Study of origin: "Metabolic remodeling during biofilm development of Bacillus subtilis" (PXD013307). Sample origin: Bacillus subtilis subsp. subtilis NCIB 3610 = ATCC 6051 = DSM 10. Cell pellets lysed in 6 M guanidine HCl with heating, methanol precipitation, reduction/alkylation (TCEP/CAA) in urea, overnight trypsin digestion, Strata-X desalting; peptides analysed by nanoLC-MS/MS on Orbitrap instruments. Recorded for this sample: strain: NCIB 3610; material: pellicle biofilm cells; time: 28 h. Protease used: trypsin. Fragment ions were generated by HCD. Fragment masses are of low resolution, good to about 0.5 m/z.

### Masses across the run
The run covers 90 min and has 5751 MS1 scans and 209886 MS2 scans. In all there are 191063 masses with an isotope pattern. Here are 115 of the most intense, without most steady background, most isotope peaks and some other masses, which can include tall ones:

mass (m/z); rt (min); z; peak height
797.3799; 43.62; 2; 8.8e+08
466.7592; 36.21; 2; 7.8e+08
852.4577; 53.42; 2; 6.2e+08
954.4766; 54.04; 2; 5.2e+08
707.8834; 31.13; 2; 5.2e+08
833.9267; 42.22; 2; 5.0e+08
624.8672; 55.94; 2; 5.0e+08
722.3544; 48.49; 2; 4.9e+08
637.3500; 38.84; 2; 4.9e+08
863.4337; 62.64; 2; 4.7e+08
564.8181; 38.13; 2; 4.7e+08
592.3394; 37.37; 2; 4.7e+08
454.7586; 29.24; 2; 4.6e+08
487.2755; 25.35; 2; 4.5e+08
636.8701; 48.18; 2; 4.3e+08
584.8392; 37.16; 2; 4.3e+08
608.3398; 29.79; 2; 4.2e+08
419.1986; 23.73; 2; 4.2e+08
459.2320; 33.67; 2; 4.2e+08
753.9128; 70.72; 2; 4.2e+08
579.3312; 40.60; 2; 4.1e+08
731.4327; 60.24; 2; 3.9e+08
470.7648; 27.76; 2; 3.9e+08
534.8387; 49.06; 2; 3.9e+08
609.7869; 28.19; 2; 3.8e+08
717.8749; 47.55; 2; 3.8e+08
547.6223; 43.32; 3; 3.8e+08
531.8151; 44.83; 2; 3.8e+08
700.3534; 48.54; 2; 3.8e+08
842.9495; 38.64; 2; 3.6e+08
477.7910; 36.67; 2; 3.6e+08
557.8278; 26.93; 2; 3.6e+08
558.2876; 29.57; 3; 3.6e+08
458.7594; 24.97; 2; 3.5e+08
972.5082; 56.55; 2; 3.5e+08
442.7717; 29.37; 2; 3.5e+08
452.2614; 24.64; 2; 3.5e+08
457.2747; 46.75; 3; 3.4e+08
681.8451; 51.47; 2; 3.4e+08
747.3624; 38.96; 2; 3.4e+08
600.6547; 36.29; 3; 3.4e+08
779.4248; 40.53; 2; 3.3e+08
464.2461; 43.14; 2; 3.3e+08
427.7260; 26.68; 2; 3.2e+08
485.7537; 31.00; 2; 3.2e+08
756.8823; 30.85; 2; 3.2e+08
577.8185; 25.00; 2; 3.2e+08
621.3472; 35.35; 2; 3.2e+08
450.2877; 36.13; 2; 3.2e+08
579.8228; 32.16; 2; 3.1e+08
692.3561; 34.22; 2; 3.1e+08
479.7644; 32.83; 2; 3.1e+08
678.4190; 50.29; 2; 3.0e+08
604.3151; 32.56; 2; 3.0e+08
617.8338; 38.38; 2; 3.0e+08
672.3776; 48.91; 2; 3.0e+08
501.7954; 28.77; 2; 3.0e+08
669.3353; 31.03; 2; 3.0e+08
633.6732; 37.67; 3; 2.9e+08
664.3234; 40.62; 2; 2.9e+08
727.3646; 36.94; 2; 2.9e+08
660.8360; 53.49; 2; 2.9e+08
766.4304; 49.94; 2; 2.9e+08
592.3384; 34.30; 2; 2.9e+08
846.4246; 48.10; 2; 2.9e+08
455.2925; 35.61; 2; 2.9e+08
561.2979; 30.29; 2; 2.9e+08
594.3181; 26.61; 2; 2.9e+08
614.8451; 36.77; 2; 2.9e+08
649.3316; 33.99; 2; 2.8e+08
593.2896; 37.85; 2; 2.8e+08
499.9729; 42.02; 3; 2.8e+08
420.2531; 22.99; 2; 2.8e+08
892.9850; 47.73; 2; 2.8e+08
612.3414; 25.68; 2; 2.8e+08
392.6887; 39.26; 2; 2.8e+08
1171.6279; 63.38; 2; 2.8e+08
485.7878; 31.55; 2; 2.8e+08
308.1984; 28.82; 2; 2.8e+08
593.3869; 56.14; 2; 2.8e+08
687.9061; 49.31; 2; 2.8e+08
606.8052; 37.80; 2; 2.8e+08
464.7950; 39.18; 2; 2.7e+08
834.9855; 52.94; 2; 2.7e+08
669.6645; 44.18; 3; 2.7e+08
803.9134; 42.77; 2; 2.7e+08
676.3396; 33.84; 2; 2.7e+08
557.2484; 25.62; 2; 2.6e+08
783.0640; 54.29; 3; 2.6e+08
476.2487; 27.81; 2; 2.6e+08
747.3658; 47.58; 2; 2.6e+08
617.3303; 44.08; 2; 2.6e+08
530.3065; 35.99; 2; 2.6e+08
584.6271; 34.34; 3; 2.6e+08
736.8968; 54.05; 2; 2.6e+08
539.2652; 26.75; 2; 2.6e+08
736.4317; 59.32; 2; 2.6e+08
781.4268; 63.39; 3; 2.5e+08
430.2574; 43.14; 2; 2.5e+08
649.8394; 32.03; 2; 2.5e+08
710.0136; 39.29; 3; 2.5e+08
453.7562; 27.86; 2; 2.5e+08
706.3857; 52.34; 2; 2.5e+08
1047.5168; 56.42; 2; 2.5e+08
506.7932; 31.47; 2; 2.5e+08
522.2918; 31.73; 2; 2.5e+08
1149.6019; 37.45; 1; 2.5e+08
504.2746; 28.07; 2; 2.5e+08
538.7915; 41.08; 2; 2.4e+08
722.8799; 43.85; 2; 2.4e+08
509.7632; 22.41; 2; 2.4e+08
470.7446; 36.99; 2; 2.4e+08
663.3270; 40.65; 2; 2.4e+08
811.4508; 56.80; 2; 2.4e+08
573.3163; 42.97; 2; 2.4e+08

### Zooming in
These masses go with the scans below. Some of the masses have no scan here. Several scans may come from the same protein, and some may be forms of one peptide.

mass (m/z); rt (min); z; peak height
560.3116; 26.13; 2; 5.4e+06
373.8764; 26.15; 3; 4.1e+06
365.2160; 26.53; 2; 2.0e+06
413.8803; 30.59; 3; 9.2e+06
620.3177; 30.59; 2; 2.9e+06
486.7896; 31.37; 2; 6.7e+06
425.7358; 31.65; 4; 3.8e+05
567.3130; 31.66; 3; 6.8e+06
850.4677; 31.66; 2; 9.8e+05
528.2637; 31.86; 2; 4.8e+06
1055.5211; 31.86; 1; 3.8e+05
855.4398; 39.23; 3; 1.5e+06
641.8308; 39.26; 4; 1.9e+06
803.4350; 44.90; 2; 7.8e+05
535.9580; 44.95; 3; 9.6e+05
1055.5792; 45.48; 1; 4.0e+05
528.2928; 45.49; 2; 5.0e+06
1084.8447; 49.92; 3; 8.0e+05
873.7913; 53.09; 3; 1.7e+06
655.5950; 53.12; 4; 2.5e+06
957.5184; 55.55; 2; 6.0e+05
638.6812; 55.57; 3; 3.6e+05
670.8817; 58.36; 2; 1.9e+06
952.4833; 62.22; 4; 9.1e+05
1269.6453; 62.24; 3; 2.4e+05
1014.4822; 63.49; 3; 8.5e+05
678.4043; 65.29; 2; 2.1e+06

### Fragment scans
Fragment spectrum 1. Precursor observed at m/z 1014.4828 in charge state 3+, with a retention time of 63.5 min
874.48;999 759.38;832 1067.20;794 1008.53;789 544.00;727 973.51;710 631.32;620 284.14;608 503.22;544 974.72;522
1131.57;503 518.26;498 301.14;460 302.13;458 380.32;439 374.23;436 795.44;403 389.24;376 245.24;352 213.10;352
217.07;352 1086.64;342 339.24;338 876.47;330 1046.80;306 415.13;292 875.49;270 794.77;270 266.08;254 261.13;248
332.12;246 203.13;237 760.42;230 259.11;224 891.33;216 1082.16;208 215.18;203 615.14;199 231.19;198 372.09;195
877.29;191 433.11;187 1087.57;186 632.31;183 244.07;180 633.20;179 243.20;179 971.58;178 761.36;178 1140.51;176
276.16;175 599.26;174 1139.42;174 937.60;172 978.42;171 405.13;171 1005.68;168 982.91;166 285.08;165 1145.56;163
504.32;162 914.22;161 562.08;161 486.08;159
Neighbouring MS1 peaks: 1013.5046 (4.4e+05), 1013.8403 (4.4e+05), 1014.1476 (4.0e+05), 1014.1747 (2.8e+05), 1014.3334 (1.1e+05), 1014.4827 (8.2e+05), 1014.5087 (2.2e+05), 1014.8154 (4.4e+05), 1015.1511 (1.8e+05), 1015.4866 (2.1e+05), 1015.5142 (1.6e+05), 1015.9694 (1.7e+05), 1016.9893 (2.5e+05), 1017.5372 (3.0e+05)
Peptide call: ETAMEAFEHQDYPFEELVDKLELTR selected as M+1
How sure: 75%
Competing matches: ETAMEAFEHQ(+0.98)DYPFEELVDKLELTR, probability 15%
The 1 Da shift has two readings: isotope or deamidation.
Source protein: Plipastatin synthase subunit C (ppsC, P39847)
Fragment matches, assuming the first: 874.48 is y7, 759.38 is y6, 544.00 is y9(2+), 973.51 is y8, 631.32 is y5, 284.14 is b3-H2O, 518.26 is y4, 380.32 is y6(2+), 389.24 is y3, 213.10 is b2-H2O, 1086.64 is y9, 876.47 is y14(2+), 415.13 is b4-H2O, 875.49 is y7+i, 794.77 is y13(2+), 203.13 is a2, 760.42 is y6+i, 259.11 is y2-NH3, 891.33 is b8-H2O, 615.14 is b6-H2O, 231.19 is b2, 433.11 is b4, 1087.57 is y9+i, 632.31 is y5+i, 276.16 is y2, 937.60 is y23(3+), 405.13 is a4, 562.08 is b5

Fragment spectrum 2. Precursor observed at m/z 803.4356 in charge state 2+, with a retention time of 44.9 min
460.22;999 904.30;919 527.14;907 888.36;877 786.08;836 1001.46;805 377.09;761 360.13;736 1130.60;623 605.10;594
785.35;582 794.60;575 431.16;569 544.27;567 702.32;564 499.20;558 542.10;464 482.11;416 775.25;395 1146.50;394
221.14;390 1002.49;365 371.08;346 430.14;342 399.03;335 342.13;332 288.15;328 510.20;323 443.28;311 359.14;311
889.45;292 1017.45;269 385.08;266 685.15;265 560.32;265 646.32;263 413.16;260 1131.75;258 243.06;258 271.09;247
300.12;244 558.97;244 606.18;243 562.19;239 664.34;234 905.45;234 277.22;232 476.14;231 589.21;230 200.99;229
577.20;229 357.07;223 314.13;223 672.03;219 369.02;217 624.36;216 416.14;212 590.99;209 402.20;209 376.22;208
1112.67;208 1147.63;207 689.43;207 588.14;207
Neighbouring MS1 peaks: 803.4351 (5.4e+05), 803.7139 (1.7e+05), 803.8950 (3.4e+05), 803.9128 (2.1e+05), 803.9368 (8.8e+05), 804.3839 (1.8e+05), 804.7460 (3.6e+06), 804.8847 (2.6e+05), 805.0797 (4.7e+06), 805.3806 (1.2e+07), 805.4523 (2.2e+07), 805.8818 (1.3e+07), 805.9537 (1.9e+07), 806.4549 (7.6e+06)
Peptide call: GYRVELGEIETALR
How sure: 99%
Competing matches: none
Source protein: Plipastatin synthase subunit C (ppsC, P39847)
Fragment matches: 460.22 is y4, 904.30 is b8, 888.36 is y8, 1001.46 is y9, 377.09 is b3, 1130.60 is y10, 605.10 is b5, 794.60 is precursor-H2O(2+), 702.32 is y6, 775.25 is b7, 1146.50 is b10, 221.14 is b2, 1002.49 is y9+i, 288.15 is y2, 359.14 is y3, 889.45 is y8+i, 1017.45 is b9, 1131.75 is y10+i, 271.09 is y2-NH3, 606.18 is b5+i, 905.45 is b8+i, 476.14 is b4, 589.21 is y5, 577.20 is a5, 624.36 is b11(2+), 416.14 is y7(2+), 1147.63 is b10+i, 588.14 is b5-NH3

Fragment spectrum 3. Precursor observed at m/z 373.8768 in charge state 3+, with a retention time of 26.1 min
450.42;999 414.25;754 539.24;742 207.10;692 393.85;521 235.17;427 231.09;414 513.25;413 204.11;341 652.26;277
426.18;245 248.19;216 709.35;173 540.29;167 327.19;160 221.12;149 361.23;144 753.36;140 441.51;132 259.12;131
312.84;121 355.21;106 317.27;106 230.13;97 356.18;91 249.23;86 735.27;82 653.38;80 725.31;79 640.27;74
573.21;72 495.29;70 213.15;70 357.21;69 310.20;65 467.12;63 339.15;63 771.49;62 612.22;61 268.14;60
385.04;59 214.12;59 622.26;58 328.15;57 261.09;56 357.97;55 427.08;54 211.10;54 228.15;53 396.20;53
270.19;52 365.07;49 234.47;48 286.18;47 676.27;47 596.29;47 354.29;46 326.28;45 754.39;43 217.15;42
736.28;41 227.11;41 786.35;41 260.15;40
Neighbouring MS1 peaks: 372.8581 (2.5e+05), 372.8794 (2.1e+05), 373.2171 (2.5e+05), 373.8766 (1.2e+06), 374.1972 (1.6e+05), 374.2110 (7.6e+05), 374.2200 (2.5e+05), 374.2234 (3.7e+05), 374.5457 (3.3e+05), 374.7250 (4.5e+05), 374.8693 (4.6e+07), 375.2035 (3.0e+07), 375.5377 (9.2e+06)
Peptide call: GYLGRPDLTK
How sure: 99%
Competing matches: none
Source protein: Plipastatin synthase subunit C (ppsC, P39847)
Fragment matches: 450.42 is y8(2+), 393.85 is y7(2+), 248.19 is y2, 221.12 is b2, 361.23 is y3, 441.51 is y8-H2O(2+), 355.21 is y9(3+), 230.13 is y2-H2O, 573.21 is y5, 786.35 is y7

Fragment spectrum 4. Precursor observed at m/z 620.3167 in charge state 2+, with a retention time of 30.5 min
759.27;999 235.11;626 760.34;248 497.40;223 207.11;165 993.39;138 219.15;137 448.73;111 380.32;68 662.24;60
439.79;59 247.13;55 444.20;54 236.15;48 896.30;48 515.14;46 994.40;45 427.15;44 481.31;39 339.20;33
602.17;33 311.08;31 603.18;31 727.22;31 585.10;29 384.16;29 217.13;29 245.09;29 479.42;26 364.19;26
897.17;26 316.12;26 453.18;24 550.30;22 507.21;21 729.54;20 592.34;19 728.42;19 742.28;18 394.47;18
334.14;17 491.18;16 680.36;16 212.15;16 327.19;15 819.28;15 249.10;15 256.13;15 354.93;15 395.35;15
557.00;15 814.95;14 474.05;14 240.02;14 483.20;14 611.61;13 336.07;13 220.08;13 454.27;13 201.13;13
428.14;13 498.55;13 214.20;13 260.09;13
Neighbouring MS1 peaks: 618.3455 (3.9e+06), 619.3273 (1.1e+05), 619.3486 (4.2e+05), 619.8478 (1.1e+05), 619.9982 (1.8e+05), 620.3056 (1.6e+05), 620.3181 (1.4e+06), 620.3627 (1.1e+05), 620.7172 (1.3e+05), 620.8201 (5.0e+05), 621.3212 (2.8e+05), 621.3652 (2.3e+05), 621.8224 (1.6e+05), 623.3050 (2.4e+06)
Peptide call: FVPHPFAPGDR
How sure: 99%
Competing matches: none
Source protein: Plipastatin synthase subunit C (ppsC, P39847)
Fragment matches: 759.27 is y7, 760.34 is y7+i, 497.40 is y9(2+), 993.39 is y9, 219.15 is a2, 448.73 is y8(2+), 380.32 is y7(2+), 662.24 is y6, 247.13 is b2, 444.20 is y4, 896.30 is y8, 515.14 is y5, 994.40 is y9+i, 427.15 is y4-NH3, 481.31 is b4, 897.17 is y8+i, 316.12 is a3, 453.18 is a4, 550.30 is a5, 428.14 is y4-NH3+i

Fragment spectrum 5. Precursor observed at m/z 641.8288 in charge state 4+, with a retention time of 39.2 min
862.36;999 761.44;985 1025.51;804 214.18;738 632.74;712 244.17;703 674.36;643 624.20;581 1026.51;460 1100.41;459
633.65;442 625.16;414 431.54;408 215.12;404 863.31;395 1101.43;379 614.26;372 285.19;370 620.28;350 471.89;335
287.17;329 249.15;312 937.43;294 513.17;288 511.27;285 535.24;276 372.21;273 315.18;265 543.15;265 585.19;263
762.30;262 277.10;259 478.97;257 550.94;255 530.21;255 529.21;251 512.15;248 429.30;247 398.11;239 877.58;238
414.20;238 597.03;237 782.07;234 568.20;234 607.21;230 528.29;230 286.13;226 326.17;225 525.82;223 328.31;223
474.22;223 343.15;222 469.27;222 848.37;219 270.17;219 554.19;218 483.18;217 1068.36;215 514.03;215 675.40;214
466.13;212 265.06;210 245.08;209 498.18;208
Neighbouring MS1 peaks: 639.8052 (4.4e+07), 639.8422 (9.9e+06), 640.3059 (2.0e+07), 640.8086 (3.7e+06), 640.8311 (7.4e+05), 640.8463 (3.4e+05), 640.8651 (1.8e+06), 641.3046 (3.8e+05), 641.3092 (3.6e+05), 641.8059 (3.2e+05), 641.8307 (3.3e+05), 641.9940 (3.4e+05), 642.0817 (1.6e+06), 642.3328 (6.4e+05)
Peptide call: NVESSAGPHSLAYIIYTSGSTGKPK
How sure: 90%
Competing matches: none
Source protein: Plipastatin synthase subunit C (ppsC, P39847)
Fragment matches: 862.36 is y9, 761.44 is y8, 1025.51 is y10, 214.18 is b2, 244.17 is y2, 674.36 is y7, 1026.51 is y10+i, 863.31 is y9+i, 372.21 is y3, 315.18 is a3, 762.30 is y8+i, 530.21 is y5, 429.30 is y4, 326.17 is b3-NH3, 343.15 is b3, 1068.36 is y21(2+) or b21(2+), 675.40 is y7+i

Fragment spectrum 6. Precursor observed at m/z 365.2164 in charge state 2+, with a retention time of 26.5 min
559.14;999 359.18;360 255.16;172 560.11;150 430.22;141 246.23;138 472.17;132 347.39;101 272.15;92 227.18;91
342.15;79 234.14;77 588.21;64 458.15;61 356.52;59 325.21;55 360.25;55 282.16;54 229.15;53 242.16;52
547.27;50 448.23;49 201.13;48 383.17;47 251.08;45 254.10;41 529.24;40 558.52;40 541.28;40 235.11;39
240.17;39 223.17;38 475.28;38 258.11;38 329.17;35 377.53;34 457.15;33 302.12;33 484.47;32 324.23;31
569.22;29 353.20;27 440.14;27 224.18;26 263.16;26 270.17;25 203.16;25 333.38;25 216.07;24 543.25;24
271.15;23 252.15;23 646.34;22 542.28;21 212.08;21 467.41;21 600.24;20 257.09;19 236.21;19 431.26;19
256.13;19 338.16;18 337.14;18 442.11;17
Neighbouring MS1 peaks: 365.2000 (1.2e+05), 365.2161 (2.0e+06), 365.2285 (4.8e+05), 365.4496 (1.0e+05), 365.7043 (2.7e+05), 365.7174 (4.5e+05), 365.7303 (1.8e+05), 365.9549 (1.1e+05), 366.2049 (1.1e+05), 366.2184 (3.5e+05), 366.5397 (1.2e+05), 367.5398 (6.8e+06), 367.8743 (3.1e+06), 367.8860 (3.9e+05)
Peptide call: EAAVLAR
How sure: 75%
Competing matches: EAAVIAR, probability 15%
I/L variants: identical fragment masses.
Source protein: Plipastatin synthase subunit C (ppsC, P39847) (or a close relative)
Fragment matches, assuming the first: 359.18 is y3, 255.16 is b3-NH3, 246.23 is y2, 272.15 is b3, 360.25 is y3+i, 201.13 is b2, 254.10 is b3-H2O, 353.20 is b4-H2O

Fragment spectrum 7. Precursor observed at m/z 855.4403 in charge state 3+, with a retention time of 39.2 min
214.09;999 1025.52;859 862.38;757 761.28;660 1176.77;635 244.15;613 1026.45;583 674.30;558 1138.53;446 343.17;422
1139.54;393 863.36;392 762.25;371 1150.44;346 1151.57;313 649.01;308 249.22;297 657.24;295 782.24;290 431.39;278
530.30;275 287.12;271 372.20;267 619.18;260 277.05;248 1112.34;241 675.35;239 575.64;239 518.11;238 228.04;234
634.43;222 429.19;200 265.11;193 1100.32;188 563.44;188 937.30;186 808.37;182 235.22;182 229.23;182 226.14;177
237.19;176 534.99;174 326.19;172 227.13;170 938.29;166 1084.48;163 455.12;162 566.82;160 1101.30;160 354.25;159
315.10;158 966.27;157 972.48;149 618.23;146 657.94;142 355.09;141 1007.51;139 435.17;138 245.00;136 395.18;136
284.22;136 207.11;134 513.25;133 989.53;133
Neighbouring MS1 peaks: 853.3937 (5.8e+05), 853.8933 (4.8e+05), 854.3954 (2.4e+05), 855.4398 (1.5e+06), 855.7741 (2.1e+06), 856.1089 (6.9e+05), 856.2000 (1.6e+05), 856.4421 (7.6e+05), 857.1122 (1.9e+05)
The same neutral mass as scan 5, at another charge and at about the same time. Recurring here: scan 5's y2, y3, y4, y5, y7, y8, y9 and y10.
Peptide call: NVESSAGPHSLAYIIYTSGSTGKPK
How sure: 99%
Competing matches: none
Source protein: Plipastatin synthase subunit C (ppsC, P39847)
Fragment matches: 214.09 is b2, 1025.52 is y10, 862.38 is y9, 761.28 is y8, 244.15 is y2, 1026.45 is y10+i, 674.30 is y7, 1138.53 is y11, 343.17 is b3, 1139.54 is y11+i, 863.36 is y9+i, 762.25 is y8+i, 1150.44 is b12, 1151.57 is b12+i, 657.24 is b13(2+) or y7-NH3, 530.30 is y5, 372.20 is y3, 675.35 is y7+i, 575.64 is b12(2+), 429.19 is y4, 226.14 is y2-H2O, 566.82 is b12-H2O(2+), 315.10 is a3, 513.25 is y5-NH3 or y10(2+)

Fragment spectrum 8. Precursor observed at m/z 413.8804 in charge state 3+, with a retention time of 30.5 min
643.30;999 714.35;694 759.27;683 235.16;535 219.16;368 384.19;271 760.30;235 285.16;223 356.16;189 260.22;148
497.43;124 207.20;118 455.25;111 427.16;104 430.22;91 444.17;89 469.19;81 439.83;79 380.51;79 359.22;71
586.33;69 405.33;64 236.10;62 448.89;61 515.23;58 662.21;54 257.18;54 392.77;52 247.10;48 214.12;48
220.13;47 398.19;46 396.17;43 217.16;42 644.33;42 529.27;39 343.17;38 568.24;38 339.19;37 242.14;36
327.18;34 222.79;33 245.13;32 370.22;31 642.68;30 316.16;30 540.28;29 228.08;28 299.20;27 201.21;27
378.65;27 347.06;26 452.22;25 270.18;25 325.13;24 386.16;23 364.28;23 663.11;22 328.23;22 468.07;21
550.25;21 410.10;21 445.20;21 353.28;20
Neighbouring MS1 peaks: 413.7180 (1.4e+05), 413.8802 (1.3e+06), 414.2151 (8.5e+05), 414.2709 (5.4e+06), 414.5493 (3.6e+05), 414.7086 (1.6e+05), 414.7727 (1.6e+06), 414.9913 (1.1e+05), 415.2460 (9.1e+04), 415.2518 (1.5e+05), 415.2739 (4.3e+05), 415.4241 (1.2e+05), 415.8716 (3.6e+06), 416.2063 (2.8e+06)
The same neutral mass as scan 4, at another charge and at about the same time. Recurring here: that scan's b2, y4, y5, y6, y7 and y9(2+).
Peptide call: FVPHPFAPGDR
How sure: 98%
Competing matches: none
Source protein: Plipastatin synthase subunit C (ppsC, P39847)
Fragment matches: 759.27 is y7, 219.16 is a2, 760.30 is y7+i, 497.43 is y9(2+), 427.16 is y4-NH3, 444.17 is y4, 515.23 is y5, 662.21 is y6, 247.10 is b2, 316.16 is a3, 347.06 is y3, 663.11 is y6+i, 445.20 is y4+i

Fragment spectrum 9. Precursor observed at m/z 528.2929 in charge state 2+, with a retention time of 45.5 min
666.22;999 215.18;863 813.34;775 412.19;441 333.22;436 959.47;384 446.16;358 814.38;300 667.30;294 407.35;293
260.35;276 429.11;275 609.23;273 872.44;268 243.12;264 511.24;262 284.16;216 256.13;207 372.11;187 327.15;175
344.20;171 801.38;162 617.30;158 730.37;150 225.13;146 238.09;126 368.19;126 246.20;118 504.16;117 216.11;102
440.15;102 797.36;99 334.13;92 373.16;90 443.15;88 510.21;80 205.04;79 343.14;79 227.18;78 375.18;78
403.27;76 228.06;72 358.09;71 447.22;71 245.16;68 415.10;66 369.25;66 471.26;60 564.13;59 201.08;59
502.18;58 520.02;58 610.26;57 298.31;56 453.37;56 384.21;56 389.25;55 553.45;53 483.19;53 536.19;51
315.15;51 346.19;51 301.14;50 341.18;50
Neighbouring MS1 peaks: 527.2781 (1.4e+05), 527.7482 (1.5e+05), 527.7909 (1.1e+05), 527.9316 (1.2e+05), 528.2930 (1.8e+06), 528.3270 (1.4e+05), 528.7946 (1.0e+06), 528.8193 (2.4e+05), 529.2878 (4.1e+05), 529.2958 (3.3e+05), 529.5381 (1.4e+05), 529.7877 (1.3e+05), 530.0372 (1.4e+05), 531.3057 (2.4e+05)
Peptide call: ELFGYISVK
How sure: 99%
Competing matches: none
Source protein: Plipastatin synthase subunit C (ppsC, P39847)
Fragment matches: 666.22 is y6, 215.18 is a2, 813.34 is y7, 333.22 is y3, 446.16 is y4, 814.38 is y7+i, 667.30 is y6+i, 407.35 is y7(2+), 429.11 is b4-H2O, 609.23 is y5, 243.12 is b2, 372.11 is b3-H2O, 225.13 is b2-H2O, 246.20 is y2, 315.15 is y3-H2O

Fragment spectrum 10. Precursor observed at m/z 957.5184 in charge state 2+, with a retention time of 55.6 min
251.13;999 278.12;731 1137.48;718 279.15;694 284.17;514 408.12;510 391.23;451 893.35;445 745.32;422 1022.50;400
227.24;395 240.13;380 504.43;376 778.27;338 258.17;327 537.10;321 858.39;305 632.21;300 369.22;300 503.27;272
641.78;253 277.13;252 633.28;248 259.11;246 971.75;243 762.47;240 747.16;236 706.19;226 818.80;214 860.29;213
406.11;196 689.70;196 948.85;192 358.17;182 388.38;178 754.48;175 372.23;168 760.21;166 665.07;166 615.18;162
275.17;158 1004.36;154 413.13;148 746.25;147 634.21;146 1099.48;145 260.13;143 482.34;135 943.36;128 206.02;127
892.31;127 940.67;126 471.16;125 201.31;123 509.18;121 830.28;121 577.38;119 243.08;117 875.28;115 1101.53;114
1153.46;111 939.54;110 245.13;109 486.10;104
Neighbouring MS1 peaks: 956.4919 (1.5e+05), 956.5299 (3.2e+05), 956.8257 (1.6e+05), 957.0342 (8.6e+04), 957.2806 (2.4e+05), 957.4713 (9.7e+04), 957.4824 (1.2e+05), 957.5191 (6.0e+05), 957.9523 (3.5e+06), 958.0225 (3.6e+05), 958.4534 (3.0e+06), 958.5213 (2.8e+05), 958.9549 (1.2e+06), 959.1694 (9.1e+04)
Peptide call: LLGIEC(+57.02)EQIIIEDIQK
How sure: 99%
Competing matches: none
Source protein: Plipastatin synthase subunit C (ppsC, P39847)
Fragment matches: 284.17 is b3, 745.32 is y6, 227.24 is b2, 858.39 is y7, 632.21 is y5, 503.27 is y4, 971.75 is y8, 388.38 is y3, 275.17 is y2, 746.25 is y6+i, 1099.48 is y9, 943.36 is b8

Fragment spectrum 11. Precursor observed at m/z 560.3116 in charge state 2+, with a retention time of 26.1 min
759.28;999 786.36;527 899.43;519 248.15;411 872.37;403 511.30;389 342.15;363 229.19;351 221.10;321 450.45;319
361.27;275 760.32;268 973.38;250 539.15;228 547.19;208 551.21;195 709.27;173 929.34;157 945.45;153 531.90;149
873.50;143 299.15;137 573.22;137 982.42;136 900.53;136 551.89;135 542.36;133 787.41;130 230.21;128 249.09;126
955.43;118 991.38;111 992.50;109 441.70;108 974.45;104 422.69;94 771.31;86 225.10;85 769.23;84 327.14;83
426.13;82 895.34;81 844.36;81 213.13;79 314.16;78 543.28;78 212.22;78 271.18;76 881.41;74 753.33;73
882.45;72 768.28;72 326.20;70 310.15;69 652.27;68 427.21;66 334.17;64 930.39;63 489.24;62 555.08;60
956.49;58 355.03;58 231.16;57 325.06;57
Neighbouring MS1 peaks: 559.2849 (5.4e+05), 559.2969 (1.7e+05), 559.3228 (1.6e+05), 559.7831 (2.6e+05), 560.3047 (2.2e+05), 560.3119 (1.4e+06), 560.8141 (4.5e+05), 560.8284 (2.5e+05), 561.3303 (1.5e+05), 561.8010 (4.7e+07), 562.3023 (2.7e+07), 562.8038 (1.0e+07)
The same neutral mass as scan 3, in a different charge state and at about the same time. Recurring here: scan 3's b2, y2, y3, y5, y7 and y8(2+).
Peptide call: GYLGRPDLTK
How sure: 99%
Competing matches: none
Source protein: Plipastatin synthase subunit C (ppsC, P39847)
Fragment matches: 759.28 is b7, 786.36 is y7, 899.43 is y8, 248.15 is y2, 872.37 is b8, 221.10 is b2, 450.45 is y8(2+), 361.27 is y3, 760.32 is b7+i, 973.38 is b9, 547.19 is b5, 551.21 is precursor-H2O(2+), 945.45 is a9, 531.90 is y9(2+), 873.50 is b8+i, 573.22 is y5, 900.53 is y8+i, 787.41 is y7+i, 955.43 is b9-H2O, 974.45 is b9+i, 844.36 is a8, 881.41 is y8-H2O, 768.28 is y7-H2O, 334.17 is b3

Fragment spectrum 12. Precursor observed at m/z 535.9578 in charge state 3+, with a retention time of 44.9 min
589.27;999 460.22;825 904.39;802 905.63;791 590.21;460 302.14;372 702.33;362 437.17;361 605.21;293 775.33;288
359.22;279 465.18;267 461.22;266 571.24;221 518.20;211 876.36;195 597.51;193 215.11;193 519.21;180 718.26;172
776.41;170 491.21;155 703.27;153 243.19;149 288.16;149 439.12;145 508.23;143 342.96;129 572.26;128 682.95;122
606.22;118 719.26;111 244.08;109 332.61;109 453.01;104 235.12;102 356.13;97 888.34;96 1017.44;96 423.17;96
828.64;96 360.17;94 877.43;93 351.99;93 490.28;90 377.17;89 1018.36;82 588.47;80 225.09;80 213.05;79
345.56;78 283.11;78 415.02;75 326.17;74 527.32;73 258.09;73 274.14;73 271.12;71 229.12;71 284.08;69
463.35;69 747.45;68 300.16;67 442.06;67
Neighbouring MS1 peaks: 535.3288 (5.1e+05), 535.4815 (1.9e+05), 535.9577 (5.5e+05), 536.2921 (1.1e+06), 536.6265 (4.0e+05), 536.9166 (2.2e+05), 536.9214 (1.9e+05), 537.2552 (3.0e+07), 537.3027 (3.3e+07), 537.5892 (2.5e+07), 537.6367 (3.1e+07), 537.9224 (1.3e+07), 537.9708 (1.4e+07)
The same neutral mass as scan 2, in a different charge state and at about the same time. Recurring here: that scan's b8, b9, y2, y3, y4, y5, y6 and y8.
Peptide call: GYRVELGEIETALR
How sure: 99%
Competing matches: none
Source protein: Plipastatin synthase subunit C (ppsC, P39847)
Fragment matches: 589.27 is y5, 460.22 is y4, 904.39 is b8, 590.21 is y5+i, 702.33 is y6, 605.21 is b5, 775.33 is b7, 359.22 is y3, 461.22 is y4+i, 571.24 is y5-H2O, 718.26 is b6, 776.41 is b7+i, 703.27 is y6+i, 288.16 is y2, 606.22 is b5+i, 453.01 is b8(2+), 888.34 is y8, 1017.44 is b9, 360.17 is y3+i, 377.17 is b3, 271.12 is y2-NH3

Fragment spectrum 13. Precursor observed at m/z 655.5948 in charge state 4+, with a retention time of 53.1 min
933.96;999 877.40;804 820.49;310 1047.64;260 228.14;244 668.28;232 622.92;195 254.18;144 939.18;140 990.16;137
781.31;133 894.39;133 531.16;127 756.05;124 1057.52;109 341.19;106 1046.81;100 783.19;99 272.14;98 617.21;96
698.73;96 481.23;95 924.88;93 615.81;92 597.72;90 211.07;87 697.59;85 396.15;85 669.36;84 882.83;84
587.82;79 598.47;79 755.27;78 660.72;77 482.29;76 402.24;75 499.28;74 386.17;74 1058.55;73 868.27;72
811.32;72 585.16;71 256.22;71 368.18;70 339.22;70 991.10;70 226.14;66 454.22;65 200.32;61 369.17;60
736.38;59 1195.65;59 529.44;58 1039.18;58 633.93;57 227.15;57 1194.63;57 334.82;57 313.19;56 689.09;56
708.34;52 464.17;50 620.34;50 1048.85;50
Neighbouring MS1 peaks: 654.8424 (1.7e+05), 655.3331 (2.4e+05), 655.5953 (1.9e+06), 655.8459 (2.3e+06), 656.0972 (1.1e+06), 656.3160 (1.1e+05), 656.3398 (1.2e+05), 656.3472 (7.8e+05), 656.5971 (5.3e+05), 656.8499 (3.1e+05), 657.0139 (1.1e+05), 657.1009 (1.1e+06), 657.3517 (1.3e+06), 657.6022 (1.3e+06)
Peptide call: AALGTINILNEDEAHYLIHELNR
How sure: 99%
Competing matches: none
Source protein: Plipastatin synthase subunit C (ppsC, P39847)
Fragment matches: 933.96 is y15(2+), 877.40 is y14(2+) or y7-NH3, 228.14 is a3, 668.28 is y5, 622.92 is y15(3+), 990.16 is y16(2+), 781.31 is y6, 894.39 is y7, 531.16 is y4, 1057.52 is y8, 1046.81 is y17(2+), 272.14 is y2-NH3, 924.88 is y15-NH3(2+) or y15-H2O(2+), 597.72 is y9(2+), 396.15 is b5-H2O, 669.36 is y5+i, 755.27 is y12(2+), 402.24 is y3, 386.17 is a5, 1058.55 is y8+i, 736.38 is b8-H2O, 1194.63 is y9, 313.19 is b4

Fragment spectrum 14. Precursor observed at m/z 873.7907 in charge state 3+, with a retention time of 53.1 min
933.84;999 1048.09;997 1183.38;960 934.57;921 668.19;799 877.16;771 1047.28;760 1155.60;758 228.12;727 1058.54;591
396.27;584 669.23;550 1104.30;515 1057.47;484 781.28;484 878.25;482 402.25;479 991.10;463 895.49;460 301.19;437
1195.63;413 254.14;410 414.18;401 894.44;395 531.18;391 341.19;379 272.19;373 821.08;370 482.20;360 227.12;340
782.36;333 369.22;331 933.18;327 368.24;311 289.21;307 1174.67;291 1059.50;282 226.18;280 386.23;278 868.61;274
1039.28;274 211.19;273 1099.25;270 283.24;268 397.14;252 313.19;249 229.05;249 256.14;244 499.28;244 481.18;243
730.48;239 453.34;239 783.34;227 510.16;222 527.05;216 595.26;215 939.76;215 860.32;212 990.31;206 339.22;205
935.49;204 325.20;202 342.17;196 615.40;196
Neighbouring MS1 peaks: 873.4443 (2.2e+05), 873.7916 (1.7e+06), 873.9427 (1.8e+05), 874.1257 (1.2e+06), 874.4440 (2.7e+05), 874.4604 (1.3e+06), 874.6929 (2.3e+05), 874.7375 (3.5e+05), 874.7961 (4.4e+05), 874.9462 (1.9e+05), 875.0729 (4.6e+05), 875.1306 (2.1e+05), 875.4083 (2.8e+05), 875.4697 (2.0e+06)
The same neutral mass as scan 13, at another charge and at about the same time. The peaks in common include scan 13's y4, y5, y6, y7, y8, y15(2+), y16(2+) and y17(2+).
Peptide call: AALGTINILNEDEAHYLIHELNR
How sure: 99%
Competing matches: none
Source protein: Plipastatin synthase subunit C (ppsC, P39847)
Fragment matches: 933.84 is y15(2+), 668.19 is y5, 877.16 is y14(2+), 1047.28 is y17(2+), 228.12 is a3, 1057.47 is y8, 781.28 is y6, 402.25 is y3, 414.18 is b5, 894.44 is y7, 531.18 is y4, 289.21 is y2, 313.19 is b4, 256.14 is b3, 990.31 is y16(2+)

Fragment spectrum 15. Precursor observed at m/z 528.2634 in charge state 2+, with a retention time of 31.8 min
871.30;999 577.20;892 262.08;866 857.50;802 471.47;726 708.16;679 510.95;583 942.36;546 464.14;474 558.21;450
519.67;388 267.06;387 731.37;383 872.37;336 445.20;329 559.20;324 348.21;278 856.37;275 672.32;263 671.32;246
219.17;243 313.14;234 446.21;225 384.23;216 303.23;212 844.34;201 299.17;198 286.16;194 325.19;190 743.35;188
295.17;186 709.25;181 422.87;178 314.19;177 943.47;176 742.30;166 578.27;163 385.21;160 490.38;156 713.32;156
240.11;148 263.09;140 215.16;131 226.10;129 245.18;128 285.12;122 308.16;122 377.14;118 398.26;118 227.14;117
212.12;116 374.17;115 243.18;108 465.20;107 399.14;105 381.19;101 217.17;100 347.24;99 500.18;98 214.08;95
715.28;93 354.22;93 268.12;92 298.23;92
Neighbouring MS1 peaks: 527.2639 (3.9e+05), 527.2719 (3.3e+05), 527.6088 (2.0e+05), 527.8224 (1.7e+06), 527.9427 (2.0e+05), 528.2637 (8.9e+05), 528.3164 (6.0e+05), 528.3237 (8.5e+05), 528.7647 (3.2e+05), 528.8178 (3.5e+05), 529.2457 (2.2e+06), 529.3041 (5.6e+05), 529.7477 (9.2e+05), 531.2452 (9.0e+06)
Peptide call: IAYMLSDSR
How sure: 99%
Competing matches: none
Source protein: Plipastatin synthase subunit C (ppsC, P39847)
Fragment matches: 871.30 is y7, 577.20 is y5, 262.08 is y2, 708.16 is y6, 942.36 is y8, 464.14 is y4, 519.67 is precursor-H2O(2+), 872.37 is y7+i, 348.21 is b3, 709.25 is y6+i, 943.47 is y8+i, 578.27 is y5+i, 377.14 is y3, 465.20 is y4+i

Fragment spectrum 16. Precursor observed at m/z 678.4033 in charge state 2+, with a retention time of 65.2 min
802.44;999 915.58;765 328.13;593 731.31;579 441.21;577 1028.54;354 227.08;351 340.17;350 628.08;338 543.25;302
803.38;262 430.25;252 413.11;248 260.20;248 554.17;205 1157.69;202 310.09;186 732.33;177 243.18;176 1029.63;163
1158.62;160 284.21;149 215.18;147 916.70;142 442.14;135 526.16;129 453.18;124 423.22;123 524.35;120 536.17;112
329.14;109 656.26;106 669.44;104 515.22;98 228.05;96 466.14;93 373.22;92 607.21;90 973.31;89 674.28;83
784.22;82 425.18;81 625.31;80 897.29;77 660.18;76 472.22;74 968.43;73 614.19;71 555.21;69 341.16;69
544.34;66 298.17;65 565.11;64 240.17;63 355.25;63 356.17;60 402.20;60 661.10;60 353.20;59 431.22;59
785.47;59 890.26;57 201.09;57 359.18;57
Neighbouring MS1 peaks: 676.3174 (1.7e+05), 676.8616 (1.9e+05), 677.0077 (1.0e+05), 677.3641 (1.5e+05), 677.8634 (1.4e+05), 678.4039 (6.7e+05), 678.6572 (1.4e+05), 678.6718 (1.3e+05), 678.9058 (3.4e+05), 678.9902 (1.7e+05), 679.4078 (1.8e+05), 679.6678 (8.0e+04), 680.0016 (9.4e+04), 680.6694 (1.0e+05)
Peptide call: TPELIAGMLGILK
How sure: 99%
Competing matches: none
Source protein: Plipastatin synthase subunit C (ppsC, P39847)
Fragment matches: 802.44 is y8, 915.58 is y9, 328.13 is b3, 731.31 is y7, 441.21 is b4, 1028.54 is y10, 628.08 is y12(2+), 543.25 is y5, 803.38 is y8+i, 430.25 is y4, 413.11 is a4, 260.20 is y2, 554.17 is b5, 1157.69 is y11, 310.09 is b3-H2O, 732.33 is y7+i, 243.18 is y2-NH3, 1029.63 is y10+i, 1158.62 is y11+i, 916.70 is y9+i, 442.14 is b4+i, 423.22 is b4-H2O, 669.44 is precursor-H2O(2+), 373.22 is y3, 607.21 is b6-H2O, 674.28 is y6, 625.31 is b6, 555.21 is b5+i, 544.34 is y5+i, 355.25 is y3-H2O, 431.22 is y4+i

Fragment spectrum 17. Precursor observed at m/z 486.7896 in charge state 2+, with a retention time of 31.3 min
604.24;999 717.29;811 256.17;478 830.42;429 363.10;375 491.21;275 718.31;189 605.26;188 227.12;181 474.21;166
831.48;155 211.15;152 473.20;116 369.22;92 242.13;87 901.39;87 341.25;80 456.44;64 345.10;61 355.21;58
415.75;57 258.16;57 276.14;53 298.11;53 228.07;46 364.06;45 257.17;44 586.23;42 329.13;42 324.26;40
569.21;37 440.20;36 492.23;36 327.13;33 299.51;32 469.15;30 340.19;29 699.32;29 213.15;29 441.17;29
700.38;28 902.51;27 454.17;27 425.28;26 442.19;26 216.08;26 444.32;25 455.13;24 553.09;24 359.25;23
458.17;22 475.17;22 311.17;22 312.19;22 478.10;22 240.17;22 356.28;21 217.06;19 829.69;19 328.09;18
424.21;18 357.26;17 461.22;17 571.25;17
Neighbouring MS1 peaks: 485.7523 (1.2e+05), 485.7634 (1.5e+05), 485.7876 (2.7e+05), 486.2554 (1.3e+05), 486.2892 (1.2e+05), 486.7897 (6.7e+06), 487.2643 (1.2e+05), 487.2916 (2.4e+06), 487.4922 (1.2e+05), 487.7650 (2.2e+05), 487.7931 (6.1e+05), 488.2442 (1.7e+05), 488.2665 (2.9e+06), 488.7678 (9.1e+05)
Peptide call: AALLLQSEK
How sure: 99%
Competing matches: none
Source protein: Plipastatin synthase subunit C (ppsC, P39847)
Fragment matches: 604.24 is y5, 717.29 is y6, 256.17 is b3, 830.42 is y7, 363.10 is y3, 491.21 is y4, 718.31 is y6+i, 605.26 is y5+i, 474.21 is y4-NH3, 831.48 is y7+i, 473.20 is y4-H2O, 369.22 is b4, 901.39 is y8, 345.10 is y3-H2O, 258.16 is y2-H2O, 276.14 is y2, 364.06 is y3+i, 586.23 is y5-H2O, 492.23 is y4+i, 699.32 is y6-H2O, 902.51 is y8+i, 475.17 is y4-NH3+i

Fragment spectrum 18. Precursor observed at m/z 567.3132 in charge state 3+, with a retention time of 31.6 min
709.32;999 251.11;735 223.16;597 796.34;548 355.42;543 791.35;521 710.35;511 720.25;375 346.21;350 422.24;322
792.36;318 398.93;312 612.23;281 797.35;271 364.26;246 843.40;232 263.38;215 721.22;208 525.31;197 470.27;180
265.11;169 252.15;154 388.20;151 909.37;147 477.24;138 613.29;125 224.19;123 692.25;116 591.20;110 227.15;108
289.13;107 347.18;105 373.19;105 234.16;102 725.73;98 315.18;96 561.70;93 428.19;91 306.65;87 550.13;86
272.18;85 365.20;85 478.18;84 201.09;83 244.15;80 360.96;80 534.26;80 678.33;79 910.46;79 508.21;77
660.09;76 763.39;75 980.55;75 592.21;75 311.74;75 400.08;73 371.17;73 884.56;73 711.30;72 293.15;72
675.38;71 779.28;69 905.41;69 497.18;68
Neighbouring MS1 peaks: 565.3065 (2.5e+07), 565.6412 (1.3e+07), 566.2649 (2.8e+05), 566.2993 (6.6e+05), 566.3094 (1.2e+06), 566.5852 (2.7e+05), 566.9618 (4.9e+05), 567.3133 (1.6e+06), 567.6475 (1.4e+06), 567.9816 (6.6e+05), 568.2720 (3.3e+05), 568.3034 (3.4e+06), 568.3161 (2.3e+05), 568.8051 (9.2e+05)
Peptide call: HLIIGGEALSPSHVNR
How sure: 99%
Competing matches: none
Source protein: Plipastatin synthase subunit C (ppsC, P39847)
Fragment matches: 709.32 is y6, 251.11 is b2, 223.16 is a2, 796.34 is y7, 355.42 is y6(2+), 791.35 is b8, 710.35 is y6+i, 720.25 is b7, 792.36 is b8+i, 398.93 is y7(2+), 612.23 is y5, 797.35 is y7+i, 364.26 is b3, 721.22 is b7+i, 525.31 is y4, 388.20 is y3, 909.37 is y8, 477.24 is b4, 613.29 is y5+i, 692.25 is y6-NH3 or a7, 591.20 is b6, 289.13 is y2, 725.73 is y14(2+), 306.65 is y5(2+), 365.20 is b3+i, 534.26 is b5, 910.46 is y8+i, 508.21 is y4-NH3, 980.55 is y9, 371.17 is y3-NH3, 779.28 is y7-NH3

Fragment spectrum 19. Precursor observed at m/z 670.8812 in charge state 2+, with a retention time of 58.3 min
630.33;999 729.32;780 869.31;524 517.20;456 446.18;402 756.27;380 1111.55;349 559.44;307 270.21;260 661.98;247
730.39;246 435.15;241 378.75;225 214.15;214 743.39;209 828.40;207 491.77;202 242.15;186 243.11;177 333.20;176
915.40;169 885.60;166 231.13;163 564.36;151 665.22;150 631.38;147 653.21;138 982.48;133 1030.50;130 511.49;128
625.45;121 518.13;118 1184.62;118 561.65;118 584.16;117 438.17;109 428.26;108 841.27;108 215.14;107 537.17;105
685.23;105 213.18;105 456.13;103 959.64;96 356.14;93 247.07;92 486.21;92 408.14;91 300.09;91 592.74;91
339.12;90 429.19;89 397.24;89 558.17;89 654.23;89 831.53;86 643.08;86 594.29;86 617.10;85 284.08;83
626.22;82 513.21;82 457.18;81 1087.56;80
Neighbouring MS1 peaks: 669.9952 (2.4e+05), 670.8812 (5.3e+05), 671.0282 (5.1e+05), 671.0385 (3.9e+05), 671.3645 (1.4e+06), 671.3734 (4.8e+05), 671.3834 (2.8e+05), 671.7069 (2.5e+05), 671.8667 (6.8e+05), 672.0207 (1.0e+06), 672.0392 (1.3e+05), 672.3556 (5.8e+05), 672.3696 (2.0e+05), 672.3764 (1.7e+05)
Peptide call: GVGPDSVVALLTGR
How sure: 99%
Competing matches: none
Source protein: Plipastatin synthase subunit C (ppsC, P39847)
Fragment matches: 630.33 is y6, 729.32 is y7, 446.18 is y4, 559.44 is y5, 661.98 is precursor-H2O(2+), 730.39 is y7+i, 214.15 is b3 or y2-H2O, 828.40 is y8, 333.20 is y3, 915.40 is y9, 564.36 is y11(2+), 631.38 is y6+i, 1030.50 is y10, 1184.62 is y12, 428.26 is y4-H2O, 408.14 is b5-H2O, 592.74 is y12(2+), 594.29 is b7-H2O, 513.21 is b6

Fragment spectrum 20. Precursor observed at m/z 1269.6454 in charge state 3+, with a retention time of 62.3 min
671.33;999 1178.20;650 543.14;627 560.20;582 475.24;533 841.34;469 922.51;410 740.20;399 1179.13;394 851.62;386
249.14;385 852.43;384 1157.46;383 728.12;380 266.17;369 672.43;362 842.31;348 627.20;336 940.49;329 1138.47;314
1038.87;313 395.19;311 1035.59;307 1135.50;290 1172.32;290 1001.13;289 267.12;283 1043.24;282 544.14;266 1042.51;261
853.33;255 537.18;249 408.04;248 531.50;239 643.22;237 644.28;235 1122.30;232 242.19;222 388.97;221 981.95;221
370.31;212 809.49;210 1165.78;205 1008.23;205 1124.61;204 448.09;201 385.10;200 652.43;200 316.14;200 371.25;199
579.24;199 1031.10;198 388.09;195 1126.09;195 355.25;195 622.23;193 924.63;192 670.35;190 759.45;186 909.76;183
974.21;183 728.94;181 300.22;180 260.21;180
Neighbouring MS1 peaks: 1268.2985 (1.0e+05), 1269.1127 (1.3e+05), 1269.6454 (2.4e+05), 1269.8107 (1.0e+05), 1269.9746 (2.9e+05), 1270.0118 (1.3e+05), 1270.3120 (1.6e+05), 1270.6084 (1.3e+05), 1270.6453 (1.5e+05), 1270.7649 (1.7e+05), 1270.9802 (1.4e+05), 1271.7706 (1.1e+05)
Peptide call: YIEHQGITTIWLTSSLFNHLTEQNEQTFSQLK
How sure: 90%
Competing matches: none
Source protein: Plipastatin synthase subunit C (ppsC, P39847)
Fragment matches: 671.33 is b5, 1178.20 is b20(2+), 543.14 is b4, 475.24 is y4, 841.34 is b7, 922.51 is b16(2+), 851.62 is y7, 249.14 is a2, 728.12 is b6 or b12(2+), 672.43 is b5+i, 1038.87 is y17(2+), 544.14 is b4+i, 643.22 is a5, 242.19 is y2-H2O, 388.09 is y3 or b3-H2O, 1126.09 is y19(2+), 622.23 is y5, 260.21 is y2

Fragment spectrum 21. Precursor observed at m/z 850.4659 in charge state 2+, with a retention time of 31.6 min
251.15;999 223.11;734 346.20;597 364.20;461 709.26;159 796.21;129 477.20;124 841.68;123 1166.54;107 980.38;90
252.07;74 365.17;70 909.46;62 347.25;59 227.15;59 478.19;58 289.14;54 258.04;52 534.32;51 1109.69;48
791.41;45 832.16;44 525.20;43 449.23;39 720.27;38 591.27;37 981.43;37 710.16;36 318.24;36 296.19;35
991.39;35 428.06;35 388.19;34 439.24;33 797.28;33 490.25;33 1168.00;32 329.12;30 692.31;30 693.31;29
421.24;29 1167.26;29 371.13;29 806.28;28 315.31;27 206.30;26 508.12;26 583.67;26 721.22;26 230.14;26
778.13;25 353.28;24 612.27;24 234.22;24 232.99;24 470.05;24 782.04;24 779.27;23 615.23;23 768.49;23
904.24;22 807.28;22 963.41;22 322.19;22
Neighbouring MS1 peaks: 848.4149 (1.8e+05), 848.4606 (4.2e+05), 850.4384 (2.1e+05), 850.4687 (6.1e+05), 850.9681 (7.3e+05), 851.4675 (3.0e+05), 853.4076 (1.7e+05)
Same neutral mass as scan 18, at another charge and at about the same time. The peaks in common include that scan's y2, y3, y4, y5, y6, y7, y8 and y9.
Peptide call: HLIIGGEALSPSHVNR
How sure: 99%
Competing matches: none
Source protein: Plipastatin synthase subunit C (ppsC, P39847)
Fragment matches: 251.15 is b2, 223.11 is a2, 346.20 is b3-H2O, 364.20 is b3, 709.26 is y6, 796.21 is y7, 477.20 is b4, 841.68 is precursor-H2O(2+), 1166.54 is y11, 980.38 is y9, 365.17 is b3+i, 909.46 is y8, 289.14 is y2, 534.32 is b5, 791.41 is b8, 525.20 is y4, 449.23 is a4, 720.27 is b7, 591.27 is b6, 981.43 is y9+i, 710.16 is y6+i, 388.19 is y3, 797.28 is y7+i, 371.13 is y3-NH3, 612.27 is y5

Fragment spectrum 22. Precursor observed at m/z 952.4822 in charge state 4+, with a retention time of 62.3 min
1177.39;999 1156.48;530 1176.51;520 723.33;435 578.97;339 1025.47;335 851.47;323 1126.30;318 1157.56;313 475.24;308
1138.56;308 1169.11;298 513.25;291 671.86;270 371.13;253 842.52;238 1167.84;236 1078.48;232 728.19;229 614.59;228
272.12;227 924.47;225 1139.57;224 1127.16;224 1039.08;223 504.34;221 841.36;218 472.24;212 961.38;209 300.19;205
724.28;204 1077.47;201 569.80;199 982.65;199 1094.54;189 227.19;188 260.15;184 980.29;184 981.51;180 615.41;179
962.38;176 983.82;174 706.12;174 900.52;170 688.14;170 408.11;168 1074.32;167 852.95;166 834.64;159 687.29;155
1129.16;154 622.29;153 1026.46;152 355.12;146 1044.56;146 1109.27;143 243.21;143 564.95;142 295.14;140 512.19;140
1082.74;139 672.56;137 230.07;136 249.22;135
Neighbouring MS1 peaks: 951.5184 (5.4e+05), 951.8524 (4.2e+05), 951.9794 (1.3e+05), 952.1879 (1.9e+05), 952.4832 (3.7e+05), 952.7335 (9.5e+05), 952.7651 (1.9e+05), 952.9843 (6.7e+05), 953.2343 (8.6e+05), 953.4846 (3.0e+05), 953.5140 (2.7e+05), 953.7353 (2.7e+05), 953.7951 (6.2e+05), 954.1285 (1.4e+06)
The same neutral mass as scan 20, in a different charge state and at about the same time. The peaks in common include scan 20's b7, y2, y4, y5, y7, y17(2+) and y19(2+).
Peptide call: YIEHQGITTIWLTSSLFNHLTEQNEQTFSQLK
How sure: 99%
Competing matches: none
Source protein: Plipastatin synthase subunit C (ppsC, P39847)
Fragment matches: 1156.48 is b10, 1176.51 is y20(2+), 723.33 is y6, 578.97 is b10(2+), 1025.47 is b9-H2O, 851.47 is y7, 1126.30 is y19(2+), 1157.56 is b10+i, 475.24 is y4, 1138.56 is b10-H2O, 671.86 is b11(2+), 371.13 is y3-NH3, 728.19 is b6, 272.12 is b4(2+), 924.47 is b8-H2O, 1139.57 is b10-H2O+i, 1039.08 is y17(2+), 841.36 is b7, 724.28 is y6+i, 1077.47 is y9-NH3, 982.65 is y16(2+), 1094.54 is y9, 260.15 is y2, 622.29 is y5, 1026.46 is b9-H2O+i, 243.21 is y2-NH3, 1082.74 is y18(2+)

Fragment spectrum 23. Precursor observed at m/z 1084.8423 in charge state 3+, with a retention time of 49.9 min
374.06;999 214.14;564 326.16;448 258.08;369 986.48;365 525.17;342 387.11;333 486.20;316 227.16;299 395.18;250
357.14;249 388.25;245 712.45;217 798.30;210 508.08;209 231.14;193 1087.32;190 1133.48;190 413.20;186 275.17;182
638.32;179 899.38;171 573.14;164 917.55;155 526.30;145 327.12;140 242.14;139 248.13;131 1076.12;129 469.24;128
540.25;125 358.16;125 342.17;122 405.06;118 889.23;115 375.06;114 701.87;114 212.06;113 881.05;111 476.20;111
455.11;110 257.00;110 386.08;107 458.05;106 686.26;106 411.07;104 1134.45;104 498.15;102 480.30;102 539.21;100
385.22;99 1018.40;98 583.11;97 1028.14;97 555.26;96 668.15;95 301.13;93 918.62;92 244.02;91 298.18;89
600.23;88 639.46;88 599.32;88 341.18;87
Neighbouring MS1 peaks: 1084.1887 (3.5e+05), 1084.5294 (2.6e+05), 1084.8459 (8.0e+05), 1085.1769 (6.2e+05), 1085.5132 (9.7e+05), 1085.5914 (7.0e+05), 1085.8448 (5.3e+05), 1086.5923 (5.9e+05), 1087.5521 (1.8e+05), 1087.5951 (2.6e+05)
Peptide call: NVC(+57.02)PEVSIWNGYGPTENTTFSTC(+57.02)LHIQK
How sure: 99%
Competing matches: none
Source protein: Plipastatin synthase subunit C (ppsC, P39847)
Fragment matches: 374.06 is b3, 214.14 is b2, 258.08 is y2-NH3, 986.48 is y8, 525.17 is y4, 798.30 is y6, 1133.48 is y9, 275.17 is y2, 638.32 is y5, 899.38 is y7 or b8, 917.55 is y16(2+), 526.30 is y4+i, 375.06 is b3+i, 1134.45 is y9+i, 583.11 is b5-NH3, 600.23 is b5, 639.46 is y5+i

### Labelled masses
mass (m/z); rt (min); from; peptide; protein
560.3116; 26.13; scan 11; GYLGRPDLTK; ppsC
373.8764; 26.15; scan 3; GYLGRPDLTK; ppsC
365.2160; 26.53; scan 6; EAAVLAR (I or L uncertain); ppsC (or a close relative)
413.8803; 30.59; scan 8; FVPHPFAPGDR; ppsC
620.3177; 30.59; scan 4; FVPHPFAPGDR; ppsC
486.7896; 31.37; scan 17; AALLLQSEK; ppsC
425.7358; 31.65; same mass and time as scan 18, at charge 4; HLIIGGEALSPSHVNR; ppsC
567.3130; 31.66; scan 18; HLIIGGEALSPSHVNR; ppsC
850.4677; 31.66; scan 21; HLIIGGEALSPSHVNR; ppsC
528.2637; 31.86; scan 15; IAYMLSDSR; ppsC
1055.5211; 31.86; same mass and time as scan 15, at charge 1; IAYMLSDSR; ppsC
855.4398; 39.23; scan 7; NVESSAGPHSLAYIIYTSGSTGKPK; ppsC
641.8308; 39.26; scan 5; NVESSAGPHSLAYIIYTSGSTGKPK; ppsC
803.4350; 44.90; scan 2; GYRVELGEIETALR; ppsC
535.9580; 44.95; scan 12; GYRVELGEIETALR; ppsC
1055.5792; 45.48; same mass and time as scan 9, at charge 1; ELFGYISVK; ppsC
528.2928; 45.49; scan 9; ELFGYISVK; ppsC
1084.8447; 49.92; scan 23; NVC(+57.02)PEVSIWNGYGPTENTTFSTC(+57.02)LHIQK; ppsC
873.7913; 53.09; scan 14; AALGTINILNEDEAHYLIHELNR; ppsC
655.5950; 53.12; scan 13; AALGTINILNEDEAHYLIHELNR; ppsC
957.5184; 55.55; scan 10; LLGIEC(+57.02)EQIIIEDIQK; ppsC
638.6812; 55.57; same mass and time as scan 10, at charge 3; LLGIEC(+57.02)EQIIIEDIQK; ppsC
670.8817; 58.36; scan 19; GVGPDSVVALLTGR; ppsC
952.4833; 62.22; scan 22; YIEHQGITTIWLTSSLFNHLTEQNEQTFSQLK; ppsC
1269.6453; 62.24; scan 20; YIEHQGITTIWLTSSLFNHLTEQNEQTFSQLK; ppsC
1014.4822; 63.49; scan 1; ETAMEAFEHQDYPFEELVDKLELTR selected as M+1 (uncertain); ppsC
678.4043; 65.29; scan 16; TPELIAGMLGILK; ppsC

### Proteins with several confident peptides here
- Scans 1, 2, 3, 4, 5, 6, 7, 8, 9, 10, 11, 12, 13, 14, 15, 16, 17, 18, 19, 20, 21, 22 and 23: 16 peptides of Plipastatin synthase subunit C (ppsC, P39847). These scans cover residues 1358-1382, 1474-1496, 1551-1577, 1594-1611, 1616-1631, 1637-1661, 1730-1777, 1780-1807, 1852-1861, 1864-1874, 1904-1917, 1924-1930 and 1938-1946 of its 2555 residues. 1 of the peptides could also come from a close relative.